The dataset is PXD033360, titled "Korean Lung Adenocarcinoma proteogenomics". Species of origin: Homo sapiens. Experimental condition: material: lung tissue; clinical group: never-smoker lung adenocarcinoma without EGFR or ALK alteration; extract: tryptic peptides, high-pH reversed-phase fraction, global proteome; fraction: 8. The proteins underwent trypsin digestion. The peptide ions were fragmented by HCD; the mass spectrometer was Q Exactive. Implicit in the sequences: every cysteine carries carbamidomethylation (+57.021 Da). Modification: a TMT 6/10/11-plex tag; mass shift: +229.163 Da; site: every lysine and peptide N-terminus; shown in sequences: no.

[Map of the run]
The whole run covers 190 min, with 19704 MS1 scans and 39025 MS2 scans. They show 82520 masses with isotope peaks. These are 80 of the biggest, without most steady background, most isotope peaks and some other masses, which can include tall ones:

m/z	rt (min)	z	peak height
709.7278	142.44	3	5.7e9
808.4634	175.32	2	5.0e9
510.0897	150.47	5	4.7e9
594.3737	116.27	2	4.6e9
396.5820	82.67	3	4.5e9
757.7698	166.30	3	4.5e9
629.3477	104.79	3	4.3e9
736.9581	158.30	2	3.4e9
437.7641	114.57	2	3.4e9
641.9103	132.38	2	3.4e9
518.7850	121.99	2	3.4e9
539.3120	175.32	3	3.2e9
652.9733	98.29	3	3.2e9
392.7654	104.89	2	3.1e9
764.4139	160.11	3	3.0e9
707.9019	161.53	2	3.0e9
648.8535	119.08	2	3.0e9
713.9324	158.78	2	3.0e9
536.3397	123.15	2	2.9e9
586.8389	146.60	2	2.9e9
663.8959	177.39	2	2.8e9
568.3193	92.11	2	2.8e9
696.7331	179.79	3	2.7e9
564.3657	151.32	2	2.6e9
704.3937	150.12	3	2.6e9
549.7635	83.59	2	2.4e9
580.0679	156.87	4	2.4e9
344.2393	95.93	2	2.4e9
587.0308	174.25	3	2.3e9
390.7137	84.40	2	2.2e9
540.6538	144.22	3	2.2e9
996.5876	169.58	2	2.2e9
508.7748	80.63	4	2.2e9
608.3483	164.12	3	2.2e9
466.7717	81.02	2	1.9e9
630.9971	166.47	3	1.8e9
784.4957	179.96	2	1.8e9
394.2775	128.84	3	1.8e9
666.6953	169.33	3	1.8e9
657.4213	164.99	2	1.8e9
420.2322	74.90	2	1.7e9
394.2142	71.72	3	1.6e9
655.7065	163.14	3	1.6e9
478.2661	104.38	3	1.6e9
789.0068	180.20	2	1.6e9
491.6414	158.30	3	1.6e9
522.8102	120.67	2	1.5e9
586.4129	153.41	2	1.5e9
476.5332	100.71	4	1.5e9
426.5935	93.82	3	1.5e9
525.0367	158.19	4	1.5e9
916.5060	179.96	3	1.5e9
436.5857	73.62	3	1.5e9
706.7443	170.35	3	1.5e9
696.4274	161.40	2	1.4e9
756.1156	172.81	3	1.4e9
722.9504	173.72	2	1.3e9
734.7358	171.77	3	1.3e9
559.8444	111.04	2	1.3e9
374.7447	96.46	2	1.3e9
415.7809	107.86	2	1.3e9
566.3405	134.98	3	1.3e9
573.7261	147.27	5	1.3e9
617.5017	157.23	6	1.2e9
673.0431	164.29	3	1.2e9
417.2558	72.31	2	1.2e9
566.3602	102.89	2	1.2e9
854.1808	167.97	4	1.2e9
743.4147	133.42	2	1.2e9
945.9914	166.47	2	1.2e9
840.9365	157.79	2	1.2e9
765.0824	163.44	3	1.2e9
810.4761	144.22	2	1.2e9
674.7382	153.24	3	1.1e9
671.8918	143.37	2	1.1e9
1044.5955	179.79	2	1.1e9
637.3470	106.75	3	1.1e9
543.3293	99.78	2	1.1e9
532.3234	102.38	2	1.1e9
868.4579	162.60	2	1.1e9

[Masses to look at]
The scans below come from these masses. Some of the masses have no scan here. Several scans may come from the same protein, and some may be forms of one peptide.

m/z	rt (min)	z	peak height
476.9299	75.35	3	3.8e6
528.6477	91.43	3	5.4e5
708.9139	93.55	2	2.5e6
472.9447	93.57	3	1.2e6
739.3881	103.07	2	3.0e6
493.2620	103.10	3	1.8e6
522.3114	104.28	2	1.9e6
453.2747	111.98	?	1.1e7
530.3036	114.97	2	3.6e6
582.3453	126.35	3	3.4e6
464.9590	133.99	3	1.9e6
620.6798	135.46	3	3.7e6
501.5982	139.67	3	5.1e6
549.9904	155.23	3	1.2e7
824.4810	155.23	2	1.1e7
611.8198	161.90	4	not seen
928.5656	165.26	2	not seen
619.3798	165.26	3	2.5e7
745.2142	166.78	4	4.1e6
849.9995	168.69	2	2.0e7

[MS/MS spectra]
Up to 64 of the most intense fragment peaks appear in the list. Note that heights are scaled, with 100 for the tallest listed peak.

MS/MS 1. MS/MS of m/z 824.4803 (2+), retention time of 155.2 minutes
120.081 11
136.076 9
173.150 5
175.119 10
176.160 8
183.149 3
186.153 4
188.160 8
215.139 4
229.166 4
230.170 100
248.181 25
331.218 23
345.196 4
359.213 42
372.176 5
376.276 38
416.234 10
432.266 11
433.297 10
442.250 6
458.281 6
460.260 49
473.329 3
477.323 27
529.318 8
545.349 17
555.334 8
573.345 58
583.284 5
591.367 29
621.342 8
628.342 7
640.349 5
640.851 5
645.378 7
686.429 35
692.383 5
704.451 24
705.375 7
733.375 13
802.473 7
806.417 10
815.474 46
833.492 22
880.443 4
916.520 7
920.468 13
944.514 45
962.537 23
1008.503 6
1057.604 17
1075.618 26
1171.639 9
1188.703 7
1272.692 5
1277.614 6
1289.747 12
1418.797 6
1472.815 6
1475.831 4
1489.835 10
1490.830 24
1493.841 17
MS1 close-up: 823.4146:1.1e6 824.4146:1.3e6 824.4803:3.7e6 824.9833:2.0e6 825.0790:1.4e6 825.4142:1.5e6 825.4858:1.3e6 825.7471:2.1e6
Match: ETIIEELNTK (confidence 99%)
Assigned peaks: 215.139: int(TI), 230.170: whole tag, 331.218: a1, 359.213: b1, 372.176: int(IEE), 376.276: y1, 432.266: a2, 442.250: b2-18, 460.260: b2, 477.323: y2, 545.349: a3, 555.334: b3-18, 573.345: b3, 591.367: y3, 645.378: y9(2+), 686.429: b4, 704.451: y4, 815.474: b5, 833.492: y5, 916.520: a6, 944.514: b6, 962.537: y6, 1057.604: b7, 1075.618: y7, 1171.639: b8, 1188.703: y8, 1272.692: b9, 1289.747: y9

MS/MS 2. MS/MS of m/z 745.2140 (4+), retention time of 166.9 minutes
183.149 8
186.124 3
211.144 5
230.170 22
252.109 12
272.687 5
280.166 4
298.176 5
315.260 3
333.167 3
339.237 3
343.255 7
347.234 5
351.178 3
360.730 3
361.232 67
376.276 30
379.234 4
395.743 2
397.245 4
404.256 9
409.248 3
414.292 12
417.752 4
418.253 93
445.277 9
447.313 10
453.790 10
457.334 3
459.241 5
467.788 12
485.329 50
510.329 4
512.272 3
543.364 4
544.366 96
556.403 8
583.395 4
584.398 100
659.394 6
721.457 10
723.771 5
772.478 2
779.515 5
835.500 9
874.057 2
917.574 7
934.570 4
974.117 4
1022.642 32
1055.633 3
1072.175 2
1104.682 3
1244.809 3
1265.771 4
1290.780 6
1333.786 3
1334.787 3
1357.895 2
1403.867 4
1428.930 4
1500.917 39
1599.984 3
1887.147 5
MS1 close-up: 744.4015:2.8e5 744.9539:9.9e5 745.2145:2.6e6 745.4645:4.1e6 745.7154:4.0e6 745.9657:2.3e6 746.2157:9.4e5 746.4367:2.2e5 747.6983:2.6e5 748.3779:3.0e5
Match: IAAVHNVPLSVLIRPLPSVLDPAK (confidence 99%)
Assigned peaks: 183.149: int(PL-28), 211.144: int(PL), 230.170: whole tag, 252.109: int(HN), 272.687: y3(2+), 280.166: int(PLS-18), 298.176: int(PLS), 315.260: a1, 343.255: b1, 351.178: int(VHN), 361.232: b5(2+), 376.276: y1, 397.245: int(VPLS), 409.248: b6-18(2+), 414.292: b2, 418.253: b6(2+), 447.313: y2, 457.334: a3, 467.788: b7(2+), 485.329: b3, 510.329: int(PLSVL), 512.272: int(PSVLD), 544.366: y3, 556.403: a4, 584.398: b4, 659.394: y4, 721.457: b5, 772.478: y5, 835.500: b6, 874.057: y14(2+), 917.574: y15(2+), 934.570: b7, 974.117: y16(2+), 1022.642: y17(2+), 1055.633: y8, 1072.175: y18(2+), 1265.771: y10, 1403.867: y11-18

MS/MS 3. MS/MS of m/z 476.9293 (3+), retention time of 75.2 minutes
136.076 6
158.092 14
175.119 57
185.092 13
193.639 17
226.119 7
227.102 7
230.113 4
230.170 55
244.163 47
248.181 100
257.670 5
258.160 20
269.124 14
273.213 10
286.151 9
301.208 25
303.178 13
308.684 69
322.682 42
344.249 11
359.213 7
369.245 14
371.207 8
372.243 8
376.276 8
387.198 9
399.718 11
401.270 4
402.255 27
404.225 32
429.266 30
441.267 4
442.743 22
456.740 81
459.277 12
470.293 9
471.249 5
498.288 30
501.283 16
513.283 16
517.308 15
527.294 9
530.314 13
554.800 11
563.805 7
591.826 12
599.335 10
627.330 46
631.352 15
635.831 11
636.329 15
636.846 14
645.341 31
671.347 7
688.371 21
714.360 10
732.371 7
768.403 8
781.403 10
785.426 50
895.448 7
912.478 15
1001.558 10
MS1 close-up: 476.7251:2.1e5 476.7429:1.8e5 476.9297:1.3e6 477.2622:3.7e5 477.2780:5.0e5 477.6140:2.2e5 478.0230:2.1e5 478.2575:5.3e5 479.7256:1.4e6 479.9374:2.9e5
Match: REEPGNITQR (confidence 99%)
Assigned peaks: 158.092: y1-17, 175.119: y1, 193.639: b1(2+), 227.102: int(EP), 230.113: int(TQ), 230.170: whole tag, 258.160: b2(2+), 269.124: int(PGN), 286.151: y2-17, 303.178: y2, 322.682: b3(2+), 371.207: b4(2+), 387.198: y3-17, 399.718: b5(2+), 404.225: y3, 456.740: b6(2+), 471.249: prec-17(3+), 498.288: b2-17, 513.283: b7(2+), 517.308: y4, 554.800: b8-18(2+), 563.805: b8(2+), 627.330: b3-17, 631.352: y5, 671.347: y6-17, 688.371: y6, 768.403: y7-17, 781.403: b5-17, 785.426: y7, 895.448: b6-17, 912.478: b6

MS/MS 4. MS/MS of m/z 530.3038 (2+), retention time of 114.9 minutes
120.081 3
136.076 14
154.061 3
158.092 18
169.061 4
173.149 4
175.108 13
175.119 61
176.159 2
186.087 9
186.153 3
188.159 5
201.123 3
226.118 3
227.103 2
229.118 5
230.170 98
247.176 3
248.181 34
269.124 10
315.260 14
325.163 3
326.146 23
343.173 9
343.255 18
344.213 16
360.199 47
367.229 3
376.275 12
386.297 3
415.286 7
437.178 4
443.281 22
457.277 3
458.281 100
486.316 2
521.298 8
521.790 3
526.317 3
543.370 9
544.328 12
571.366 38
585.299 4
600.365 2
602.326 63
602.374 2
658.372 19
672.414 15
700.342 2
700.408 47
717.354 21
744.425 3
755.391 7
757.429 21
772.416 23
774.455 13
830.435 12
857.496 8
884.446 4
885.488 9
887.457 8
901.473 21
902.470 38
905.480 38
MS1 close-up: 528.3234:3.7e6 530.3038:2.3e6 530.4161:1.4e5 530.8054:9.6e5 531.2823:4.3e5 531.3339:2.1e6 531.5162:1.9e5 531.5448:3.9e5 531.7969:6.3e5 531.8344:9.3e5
Match: LDLEGQR (confidence 95%)
Assigned peaks: 158.092: y1-17, 175.119: y1, 186.087: int(GQ), 201.123: int(DL-28), 229.118: int(DL), 230.170: whole tag, 315.260: a1, 343.173: y3-17, 343.255: b1, 360.199: y3, 458.281: b2, 521.298: prec-18(2+), 521.790: prec-17(2+), 543.370: a3, 571.366: b3, 585.299: y5-17, 602.326: y5, 672.414: a4, 700.408: b4, 717.354: y6, 757.429: b5, 857.496: a6, 885.488: b6

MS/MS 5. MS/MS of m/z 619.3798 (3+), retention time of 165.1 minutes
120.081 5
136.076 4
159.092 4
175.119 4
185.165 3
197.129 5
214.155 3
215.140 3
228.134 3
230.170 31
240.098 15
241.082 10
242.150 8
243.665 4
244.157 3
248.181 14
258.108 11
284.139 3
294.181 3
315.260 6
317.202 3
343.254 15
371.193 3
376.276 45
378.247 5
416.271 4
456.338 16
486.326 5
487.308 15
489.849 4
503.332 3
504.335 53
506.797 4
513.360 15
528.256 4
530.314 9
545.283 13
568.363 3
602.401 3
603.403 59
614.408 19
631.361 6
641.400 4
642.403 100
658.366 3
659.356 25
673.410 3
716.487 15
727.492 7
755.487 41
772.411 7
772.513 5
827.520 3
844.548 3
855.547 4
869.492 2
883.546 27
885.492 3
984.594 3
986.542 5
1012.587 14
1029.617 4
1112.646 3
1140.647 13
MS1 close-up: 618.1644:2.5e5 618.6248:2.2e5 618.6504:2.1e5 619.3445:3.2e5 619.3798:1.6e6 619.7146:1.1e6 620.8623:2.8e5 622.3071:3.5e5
Match: LLGELQEQIVQK (confidence 99%)
Assigned peaks: 214.155: int(LQ-28), 228.134: int(VQ), 230.170: whole tag, 240.098: int(QE-18), 242.150: int(LQ), 244.157: y2-17(2+), 258.108: int(QE), 315.260: a1, 343.254: b1, 371.193: int(ELQ), 376.276: y1, 456.338: b2, 486.326: y2-18, 487.308: y2-17, 504.335: y2, 513.360: b3, 603.403: y3, 614.408: a4, 642.403: b4, 716.487: y4, 727.492: a5, 755.487: b5, 827.520: y5-17, 844.548: y5, 855.547: a6, 883.546: b6, 984.594: a7, 1012.587: b7, 1112.646: a8, 1140.647: b8

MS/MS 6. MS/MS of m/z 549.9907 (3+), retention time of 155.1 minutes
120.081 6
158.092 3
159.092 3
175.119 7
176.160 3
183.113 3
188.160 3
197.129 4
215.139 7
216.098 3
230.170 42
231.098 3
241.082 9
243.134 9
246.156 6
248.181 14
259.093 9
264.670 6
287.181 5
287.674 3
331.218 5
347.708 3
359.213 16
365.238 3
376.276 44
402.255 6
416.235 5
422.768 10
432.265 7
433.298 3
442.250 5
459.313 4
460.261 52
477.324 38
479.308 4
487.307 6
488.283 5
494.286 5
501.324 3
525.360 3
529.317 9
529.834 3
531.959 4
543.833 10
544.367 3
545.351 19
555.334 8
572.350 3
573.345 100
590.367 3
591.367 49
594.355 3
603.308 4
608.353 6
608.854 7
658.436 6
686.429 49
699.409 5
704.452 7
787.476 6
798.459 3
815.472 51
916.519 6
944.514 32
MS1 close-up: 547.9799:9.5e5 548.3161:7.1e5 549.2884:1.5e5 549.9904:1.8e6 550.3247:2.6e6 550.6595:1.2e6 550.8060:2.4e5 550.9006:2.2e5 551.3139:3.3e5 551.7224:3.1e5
Same neutral mass as scan 1, at another charge and at about the same time. Recurring here: that scan's b3, b4, b5, b6, y1, y2, y3 and y4.
Match: ETIIEELNTK (confidence 99%)
Assigned peaks: 197.129: int(TI-18), 215.139: int(TI), 216.098: int(NT), 230.170: whole tag, 231.098: int(EE-28), 241.082: int(EE-18), 243.134: int(IE), 259.093: int(EE), 287.181: y3-18(2+), 287.674: y3-17(2+), 331.218: a1, 359.213: b1, 376.276: y1, 432.265: a2, 442.250: b2-18, 459.313: y2-18, 460.261: b2, 477.324: y2, 545.351: a3, 555.334: b3-18, 573.345: b3, 591.367: y3, 658.436: a4, 686.429: b4, 704.452: y4, 787.476: a5, 815.472: b5, 916.519: a6, 944.514: b6

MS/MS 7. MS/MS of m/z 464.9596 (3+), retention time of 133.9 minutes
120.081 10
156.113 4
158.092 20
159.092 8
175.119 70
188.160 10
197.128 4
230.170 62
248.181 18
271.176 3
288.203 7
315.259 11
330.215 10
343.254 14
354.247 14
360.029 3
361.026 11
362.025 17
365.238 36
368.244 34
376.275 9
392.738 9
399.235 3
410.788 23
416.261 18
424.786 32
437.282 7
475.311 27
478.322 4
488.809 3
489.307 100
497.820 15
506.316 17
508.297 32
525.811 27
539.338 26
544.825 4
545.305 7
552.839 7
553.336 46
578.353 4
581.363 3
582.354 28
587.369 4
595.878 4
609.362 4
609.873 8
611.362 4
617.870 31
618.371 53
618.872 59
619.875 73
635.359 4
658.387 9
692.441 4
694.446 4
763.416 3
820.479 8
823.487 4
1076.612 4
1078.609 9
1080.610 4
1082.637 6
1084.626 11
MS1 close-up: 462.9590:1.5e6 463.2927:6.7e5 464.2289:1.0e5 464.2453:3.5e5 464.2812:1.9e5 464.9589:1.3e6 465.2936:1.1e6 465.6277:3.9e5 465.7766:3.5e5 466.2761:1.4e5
Match: LRVHLEAVAR (confidence 95%)
Assigned peaks: 158.092: y1-17, 175.119: y1, 230.170: whole tag, 315.259: a1, 343.254: b1, 368.244: b4(2+), 399.235: y4-17, 416.261: y4, 424.786: b5(2+), 489.307: b6(2+), 506.316: int(RVHL), 525.811: y9(2+), 545.305: y5, 609.873: b9(2+), 658.387: y6

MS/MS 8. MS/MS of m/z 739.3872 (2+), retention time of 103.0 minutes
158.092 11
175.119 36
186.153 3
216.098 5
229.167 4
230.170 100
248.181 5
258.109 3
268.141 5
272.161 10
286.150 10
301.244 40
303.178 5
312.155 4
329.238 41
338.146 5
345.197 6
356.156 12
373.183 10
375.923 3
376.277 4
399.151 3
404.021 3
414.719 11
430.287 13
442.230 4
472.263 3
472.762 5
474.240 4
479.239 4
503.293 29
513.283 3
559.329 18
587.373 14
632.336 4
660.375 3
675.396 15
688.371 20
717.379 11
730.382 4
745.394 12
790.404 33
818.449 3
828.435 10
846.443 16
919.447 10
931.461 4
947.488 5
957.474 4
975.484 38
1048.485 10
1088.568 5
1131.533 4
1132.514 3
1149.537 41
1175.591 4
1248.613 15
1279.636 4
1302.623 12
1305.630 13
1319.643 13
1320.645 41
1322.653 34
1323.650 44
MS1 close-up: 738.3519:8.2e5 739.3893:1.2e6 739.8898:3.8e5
Match: VTEEGTELSQR (confidence 99%)
Assigned peaks: 158.092: y1-17, 175.119: y1, 216.098: int(SQ), 230.170: whole tag, 286.150: y2-17, 301.244: a1, 303.178: y2, 329.238: b1, 373.183: y3-17, 430.287: b2, 503.293: y4, 559.329: b3, 632.336: y5, 660.375: a4, 688.371: b4, 730.382: prec-18(2+), 745.394: b5, 790.404: y7, 818.449: a6, 828.435: b6-18, 846.443: b6, 919.447: y8, 947.488: a7, 957.474: b7-18, 975.484: b7, 1048.485: y9, 1088.568: b8, 1131.533: y10-18, 1132.514: y10-17, 1149.537: y10, 1175.591: b9

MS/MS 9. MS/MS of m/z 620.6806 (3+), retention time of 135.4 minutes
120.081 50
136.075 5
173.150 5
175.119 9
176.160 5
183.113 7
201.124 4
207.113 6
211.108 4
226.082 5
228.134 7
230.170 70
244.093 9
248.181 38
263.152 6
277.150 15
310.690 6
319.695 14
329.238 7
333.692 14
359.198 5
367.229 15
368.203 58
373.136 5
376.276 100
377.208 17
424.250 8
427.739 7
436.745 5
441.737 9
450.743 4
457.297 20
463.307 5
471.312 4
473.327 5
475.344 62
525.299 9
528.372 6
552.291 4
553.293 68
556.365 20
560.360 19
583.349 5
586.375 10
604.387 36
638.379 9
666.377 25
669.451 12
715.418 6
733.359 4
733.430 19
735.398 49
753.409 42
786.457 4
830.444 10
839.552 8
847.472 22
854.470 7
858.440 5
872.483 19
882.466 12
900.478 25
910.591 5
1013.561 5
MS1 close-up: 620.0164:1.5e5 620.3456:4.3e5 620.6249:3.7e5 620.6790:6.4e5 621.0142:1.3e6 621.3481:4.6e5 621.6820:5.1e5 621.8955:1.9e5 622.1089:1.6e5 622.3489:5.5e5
Match: HGEISFLNEEVK (confidence 99%)
Assigned peaks: 120.081: imm F, 183.113: int(IS-18), 201.124: int(IS), 226.082: int(NE-18), 228.134: int(LN), 230.170: whole tag, 244.093: int(NE), 277.150: b3(2+), 333.692: b4(2+), 367.229: b1, 368.203: b5-18(2+), 373.136: int(NEE), 376.276: y1, 377.208: b5(2+), 424.250: b2, 441.737: b6-18(2+), 450.743: b6(2+), 475.344: y2, 525.299: a3, 553.293: b3, 586.375: y3-18, 604.387: y3, 638.379: a4, 666.377: b4, 715.418: y4-18, 733.430: y4, 735.398: b5-18, 753.409: b5, 830.444: y5-17, 847.472: y5, 872.483: a6, 882.466: b6-18, 900.478: b6, 1013.561: b7

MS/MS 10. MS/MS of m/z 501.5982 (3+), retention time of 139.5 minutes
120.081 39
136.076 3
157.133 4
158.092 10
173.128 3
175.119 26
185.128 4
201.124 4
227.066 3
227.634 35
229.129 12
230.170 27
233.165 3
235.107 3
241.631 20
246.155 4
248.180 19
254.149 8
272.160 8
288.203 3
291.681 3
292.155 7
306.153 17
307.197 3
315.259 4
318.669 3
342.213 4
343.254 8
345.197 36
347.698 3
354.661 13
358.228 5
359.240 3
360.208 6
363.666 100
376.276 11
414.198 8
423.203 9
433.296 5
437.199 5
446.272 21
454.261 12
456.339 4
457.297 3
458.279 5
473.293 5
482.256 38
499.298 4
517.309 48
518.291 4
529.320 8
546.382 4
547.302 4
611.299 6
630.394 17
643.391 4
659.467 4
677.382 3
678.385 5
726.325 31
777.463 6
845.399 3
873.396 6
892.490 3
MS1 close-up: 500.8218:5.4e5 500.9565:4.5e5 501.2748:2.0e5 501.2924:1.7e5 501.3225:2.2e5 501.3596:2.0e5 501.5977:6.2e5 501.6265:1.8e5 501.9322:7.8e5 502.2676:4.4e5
Match: DHEDFLASLAR (confidence 99%)
Assigned peaks: 120.081: imm F, 157.133: int(LA-28), 158.092: y1-17, 173.128: int(SL-28), 175.119: y1, 185.128: int(LA), 201.124: int(SL), 229.129: y2-17, 230.170: whole tag, 241.631: b2(2+), 246.155: y2, 254.149: int(LAS-18), 272.160: int(LAS), 306.153: b3(2+), 342.213: y3-17, 345.197: b1, 354.661: b4-18(2+), 359.240: y3, 363.666: b4(2+), 437.199: b5(2+), 446.272: y4, 454.261: a2, 482.256: b2, 499.298: y5-18, 517.309: y5, 611.299: b3, 630.394: y6, 726.325: b4, 777.463: y7, 845.399: a5, 873.396: b5, 892.490: y8

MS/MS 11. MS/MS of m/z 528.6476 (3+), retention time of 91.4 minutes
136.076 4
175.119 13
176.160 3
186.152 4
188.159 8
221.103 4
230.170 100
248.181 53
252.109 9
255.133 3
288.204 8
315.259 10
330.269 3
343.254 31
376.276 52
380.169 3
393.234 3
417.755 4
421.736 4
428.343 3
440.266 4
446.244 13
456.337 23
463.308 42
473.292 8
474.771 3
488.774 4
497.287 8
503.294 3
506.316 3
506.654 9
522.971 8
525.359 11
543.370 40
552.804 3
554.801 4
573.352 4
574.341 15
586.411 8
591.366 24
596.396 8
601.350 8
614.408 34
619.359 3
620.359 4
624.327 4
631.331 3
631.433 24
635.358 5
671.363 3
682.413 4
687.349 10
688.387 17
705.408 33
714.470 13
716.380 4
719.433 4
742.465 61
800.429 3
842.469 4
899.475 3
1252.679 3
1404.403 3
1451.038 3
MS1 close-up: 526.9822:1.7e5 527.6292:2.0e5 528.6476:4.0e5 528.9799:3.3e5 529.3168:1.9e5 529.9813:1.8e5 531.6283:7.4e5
Match: LISAQHNQSK (confidence 99%)
Assigned peaks: 230.170: whole tag, 252.109: int(HN), 315.259: a1, 343.254: b1, 376.276: y1, 380.169: int(QHN), 421.736: y5(2+), 428.343: a2, 440.266: b6(2+), 456.337: b2, 463.308: y2, 488.774: b7-17(2+), 497.287: b7(2+), 522.971: prec-17(3+), 525.359: b3-18, 543.370: b3, 552.804: b8-17(2+), 573.352: y3-18, 574.341: y3-17, 586.411: a4, 591.366: y3, 596.396: b4-18, 614.408: b4, 688.387: y4-17, 705.408: y4, 714.470: a5, 742.465: b5, 842.469: y5

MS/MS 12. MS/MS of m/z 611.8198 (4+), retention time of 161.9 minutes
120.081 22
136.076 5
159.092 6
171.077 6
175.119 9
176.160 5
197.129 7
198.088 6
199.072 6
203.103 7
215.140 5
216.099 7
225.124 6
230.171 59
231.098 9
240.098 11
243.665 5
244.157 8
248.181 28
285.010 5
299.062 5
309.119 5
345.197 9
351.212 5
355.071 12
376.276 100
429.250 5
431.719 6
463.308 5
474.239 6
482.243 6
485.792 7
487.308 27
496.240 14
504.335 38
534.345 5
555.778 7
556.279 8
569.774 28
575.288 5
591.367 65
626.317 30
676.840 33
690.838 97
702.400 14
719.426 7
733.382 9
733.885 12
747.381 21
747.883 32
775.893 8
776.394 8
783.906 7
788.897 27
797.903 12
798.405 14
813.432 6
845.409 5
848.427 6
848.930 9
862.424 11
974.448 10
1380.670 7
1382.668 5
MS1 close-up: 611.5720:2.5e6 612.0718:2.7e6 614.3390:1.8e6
Match: DETMREFLELTEQSQK selected as M+2 (confidence 99%)
Assigned peaks: 120.081: imm F, 197.129: int(LT-18), 198.088: int(QS-18), 203.103: int(ET-28), 215.140: int(LT), 216.099: int(QS), 230.171: whole tag, 231.098: int(ET), 244.157: y2-17(2+), 345.197: b1, 351.212: y4-18(2+), 376.276: y1, 431.719: b5(2+), 474.239: b2, 487.308: y2-17, 496.240: b6(2+), 504.335: y2, 569.774: b7(2+), 575.288: b3, 591.367: y3, 626.317: b8(2+), 690.838: b9(2+), 702.400: y4-17, 719.426: y4, 747.381: b10(2+), 747.883: b10(2+) iso1, 788.897: b11-18(2+), 797.903: b11(2+), 798.405: b11(2+) iso1, 845.409: b5-17, 862.424: b5, 974.448: b6-17, 1380.670: b9

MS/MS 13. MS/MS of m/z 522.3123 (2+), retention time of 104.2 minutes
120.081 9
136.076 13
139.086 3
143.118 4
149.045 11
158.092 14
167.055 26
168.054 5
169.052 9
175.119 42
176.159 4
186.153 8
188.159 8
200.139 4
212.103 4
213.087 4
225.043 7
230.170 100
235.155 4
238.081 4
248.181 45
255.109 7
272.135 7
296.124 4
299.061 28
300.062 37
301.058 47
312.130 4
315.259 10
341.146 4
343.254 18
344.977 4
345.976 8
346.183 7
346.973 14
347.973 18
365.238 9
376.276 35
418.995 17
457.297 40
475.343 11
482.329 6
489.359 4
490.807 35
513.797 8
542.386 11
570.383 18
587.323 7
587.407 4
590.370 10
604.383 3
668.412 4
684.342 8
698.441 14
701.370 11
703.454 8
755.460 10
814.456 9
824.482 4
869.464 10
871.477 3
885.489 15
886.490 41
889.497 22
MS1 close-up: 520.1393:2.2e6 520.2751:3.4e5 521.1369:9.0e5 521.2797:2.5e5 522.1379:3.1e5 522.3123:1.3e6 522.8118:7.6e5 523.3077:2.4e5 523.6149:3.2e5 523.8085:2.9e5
Match: LNLQGNR (confidence 99%)
Assigned peaks: 158.092: y1-17, 175.119: y1, 230.170: whole tag, 272.135: y2-17, 315.259: a1, 343.254: b1, 346.183: y3, 457.297: b2, 513.797: prec-17(2+), 542.386: a3, 570.383: b3, 587.323: y5, 684.342: y6-17, 698.441: b4, 701.370: y6, 755.460: b5

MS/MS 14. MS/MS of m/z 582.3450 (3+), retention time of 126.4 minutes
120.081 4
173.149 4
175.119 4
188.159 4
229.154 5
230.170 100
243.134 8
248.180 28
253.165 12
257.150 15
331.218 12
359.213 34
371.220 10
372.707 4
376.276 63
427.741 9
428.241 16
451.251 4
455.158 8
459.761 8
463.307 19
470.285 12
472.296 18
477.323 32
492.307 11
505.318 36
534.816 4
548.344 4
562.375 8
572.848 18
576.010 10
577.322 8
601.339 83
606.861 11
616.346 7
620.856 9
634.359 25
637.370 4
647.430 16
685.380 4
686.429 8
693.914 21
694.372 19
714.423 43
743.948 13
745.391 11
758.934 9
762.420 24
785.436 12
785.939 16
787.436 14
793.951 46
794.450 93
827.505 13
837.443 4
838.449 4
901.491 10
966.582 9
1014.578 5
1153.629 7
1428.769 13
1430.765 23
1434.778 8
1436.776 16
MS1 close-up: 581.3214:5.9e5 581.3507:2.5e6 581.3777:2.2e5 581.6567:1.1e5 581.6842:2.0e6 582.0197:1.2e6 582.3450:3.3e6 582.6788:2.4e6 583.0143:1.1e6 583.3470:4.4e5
Match: EIEILRQEEK (confidence 99%)
Assigned peaks: 230.170: whole tag, 243.134: int(IE), 253.165: y2(2+), 331.218: a1, 359.213: b1, 372.707: y4-18(2+), 376.276: y1, 451.251: y5-17(2+), 459.761: y5(2+), 472.296: b2, 492.307: b6(2+), 505.318: y2, 572.848: y7(2+), 601.339: b3, 616.346: y3-18, 620.856: b8(2+), 634.359: y3, 637.370: y8(2+), 685.380: b9(2+), 686.429: a4, 693.914: y9(2+), 714.423: b4, 745.391: y4-17, 762.420: y4, 827.505: b5, 901.491: y5-17, 966.582: b6-17, 1014.578: y6-17

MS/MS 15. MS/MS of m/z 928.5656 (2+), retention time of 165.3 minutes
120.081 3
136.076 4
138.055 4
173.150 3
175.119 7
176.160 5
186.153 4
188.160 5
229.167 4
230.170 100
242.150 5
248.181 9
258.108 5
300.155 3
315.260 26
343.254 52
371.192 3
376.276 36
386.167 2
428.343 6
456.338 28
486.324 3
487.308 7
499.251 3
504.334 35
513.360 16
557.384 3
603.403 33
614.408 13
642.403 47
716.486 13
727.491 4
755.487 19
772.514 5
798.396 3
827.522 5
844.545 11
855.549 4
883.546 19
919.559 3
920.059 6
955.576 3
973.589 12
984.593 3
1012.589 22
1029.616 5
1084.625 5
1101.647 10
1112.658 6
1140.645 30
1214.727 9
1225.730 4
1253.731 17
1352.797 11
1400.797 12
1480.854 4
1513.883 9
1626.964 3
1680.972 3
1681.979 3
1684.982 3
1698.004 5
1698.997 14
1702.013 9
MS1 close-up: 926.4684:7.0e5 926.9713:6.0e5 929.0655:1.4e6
Same neutral mass as scan 5, at another charge and at about the same time. Recurring here: that scan's b6, b7, b8, y1, y2, y3, y4 and y5.
Match: LLGELQEQIVQK (confidence 99%)
Assigned peaks: 230.170: whole tag, 242.150: int(LQ), 258.108: int(QE), 300.155: int(LGE), 315.260: a1, 343.254: b1, 371.192: int(ELQ), 376.276: y1, 386.167: int(QEQ), 428.343: a2, 456.338: b2, 486.324: y2-18, 487.308: y2-17, 499.251: int(LQEQ), 504.334: y2, 513.360: b3, 603.403: y3, 614.408: a4, 642.403: b4, 716.486: y4, 727.491: a5, 755.487: b5, 827.522: y5-17, 844.545: y5, 855.549: a6, 883.546: b6, 919.559: prec-18(2+), 920.059: prec-17(2+), 955.576: y6-18, 973.589: y6, 984.593: a7, 1012.589: b7, 1084.625: y7-17, 1101.647: y7, 1112.658: a8, 1140.645: b8, 1214.727: y8, 1225.730: a9, 1253.731: b9, 1352.797: b10, 1400.797: y10, 1480.854: b11, 1513.883: y11

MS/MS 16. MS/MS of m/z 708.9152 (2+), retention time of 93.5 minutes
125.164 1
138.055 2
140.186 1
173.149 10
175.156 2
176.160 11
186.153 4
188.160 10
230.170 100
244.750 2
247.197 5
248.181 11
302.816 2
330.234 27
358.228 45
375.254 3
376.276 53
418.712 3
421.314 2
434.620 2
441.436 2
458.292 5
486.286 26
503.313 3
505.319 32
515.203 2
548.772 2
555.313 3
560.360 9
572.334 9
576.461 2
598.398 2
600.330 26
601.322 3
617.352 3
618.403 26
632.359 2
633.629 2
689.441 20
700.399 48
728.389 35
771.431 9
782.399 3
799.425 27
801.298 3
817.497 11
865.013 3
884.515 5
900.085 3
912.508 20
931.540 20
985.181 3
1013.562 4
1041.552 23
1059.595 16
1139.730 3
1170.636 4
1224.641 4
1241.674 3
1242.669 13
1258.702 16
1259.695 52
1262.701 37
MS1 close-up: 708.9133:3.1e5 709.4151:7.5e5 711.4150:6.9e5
Match: QQNQALEK (confidence 99%)
Assigned peaks: 230.170: whole tag, 330.234: a1, 358.228: b1, 376.276: y1, 458.292: a2, 486.286: b2, 505.319: y2, 572.334: a3, 600.330: b3, 618.403: y3, 689.441: y4, 700.399: prec-17(2+), 728.389: b4, 771.431: a5, 782.399: b5-17, 799.425: b5, 817.497: y5, 884.515: a6, 912.508: b6, 931.540: y6, 1013.562: a7, 1041.552: b7, 1059.595: y7

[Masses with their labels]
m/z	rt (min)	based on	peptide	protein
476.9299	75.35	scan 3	REEPGNITQR	SPTA1
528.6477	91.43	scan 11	LISAQHNQSK	SPTA1
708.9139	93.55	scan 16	QQNQALEK	AKAP9
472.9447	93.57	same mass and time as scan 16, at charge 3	QQNQALEK	AKAP9
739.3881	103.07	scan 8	VTEEGTELSQR	AKAP9
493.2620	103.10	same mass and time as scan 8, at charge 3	VTEEGTELSQR	AKAP9
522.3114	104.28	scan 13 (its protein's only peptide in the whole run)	LNLQGNR	LRRC32 (rests on one peptide)
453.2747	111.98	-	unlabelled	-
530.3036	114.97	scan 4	LDLEGQR	AKAP9
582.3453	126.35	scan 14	EIEILRQEEK	AKAP9
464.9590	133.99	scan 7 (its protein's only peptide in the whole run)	LRVHLEAVAR	TRIM65 (rests on one peptide)
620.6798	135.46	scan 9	HGEISFLNEEVK	AKAP9
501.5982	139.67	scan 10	DHEDFLASLAR	SPTA1
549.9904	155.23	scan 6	ETIIEELNTK	AKAP9
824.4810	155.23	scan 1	ETIIEELNTK	AKAP9
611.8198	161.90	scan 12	DETMREFLELTEQSQK selected as M+2	AKAP9
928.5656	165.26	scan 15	LLGELQEQIVQK	AKAP9
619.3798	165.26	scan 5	LLGELQEQIVQK	AKAP9
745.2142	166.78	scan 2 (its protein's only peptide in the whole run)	IAAVHNVPLSVLIRPLPSVLDPAK	SRXN1 (rests on one peptide)
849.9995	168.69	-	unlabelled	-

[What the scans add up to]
- Scans 1, 4, 5, 6, 8, 9, 12, 14, 15 and 16: 8 peptides of A-kinase anchor protein 9 (AKAP9, Q99996). These scans cover residues 222-237, 328-337, 358-369, 727-736, 970-981, 1814-1824, 2053-2060 and 3429-3435 of its 3907 residues.
- Scans 3, 10 and 11: 3 peptides of Spectrin alpha chain, erythrocytic 1 (SPTA1, P02549). These scans cover residues 1047-1056, 1995-2004 and 2084-2094 of its 2419 residues.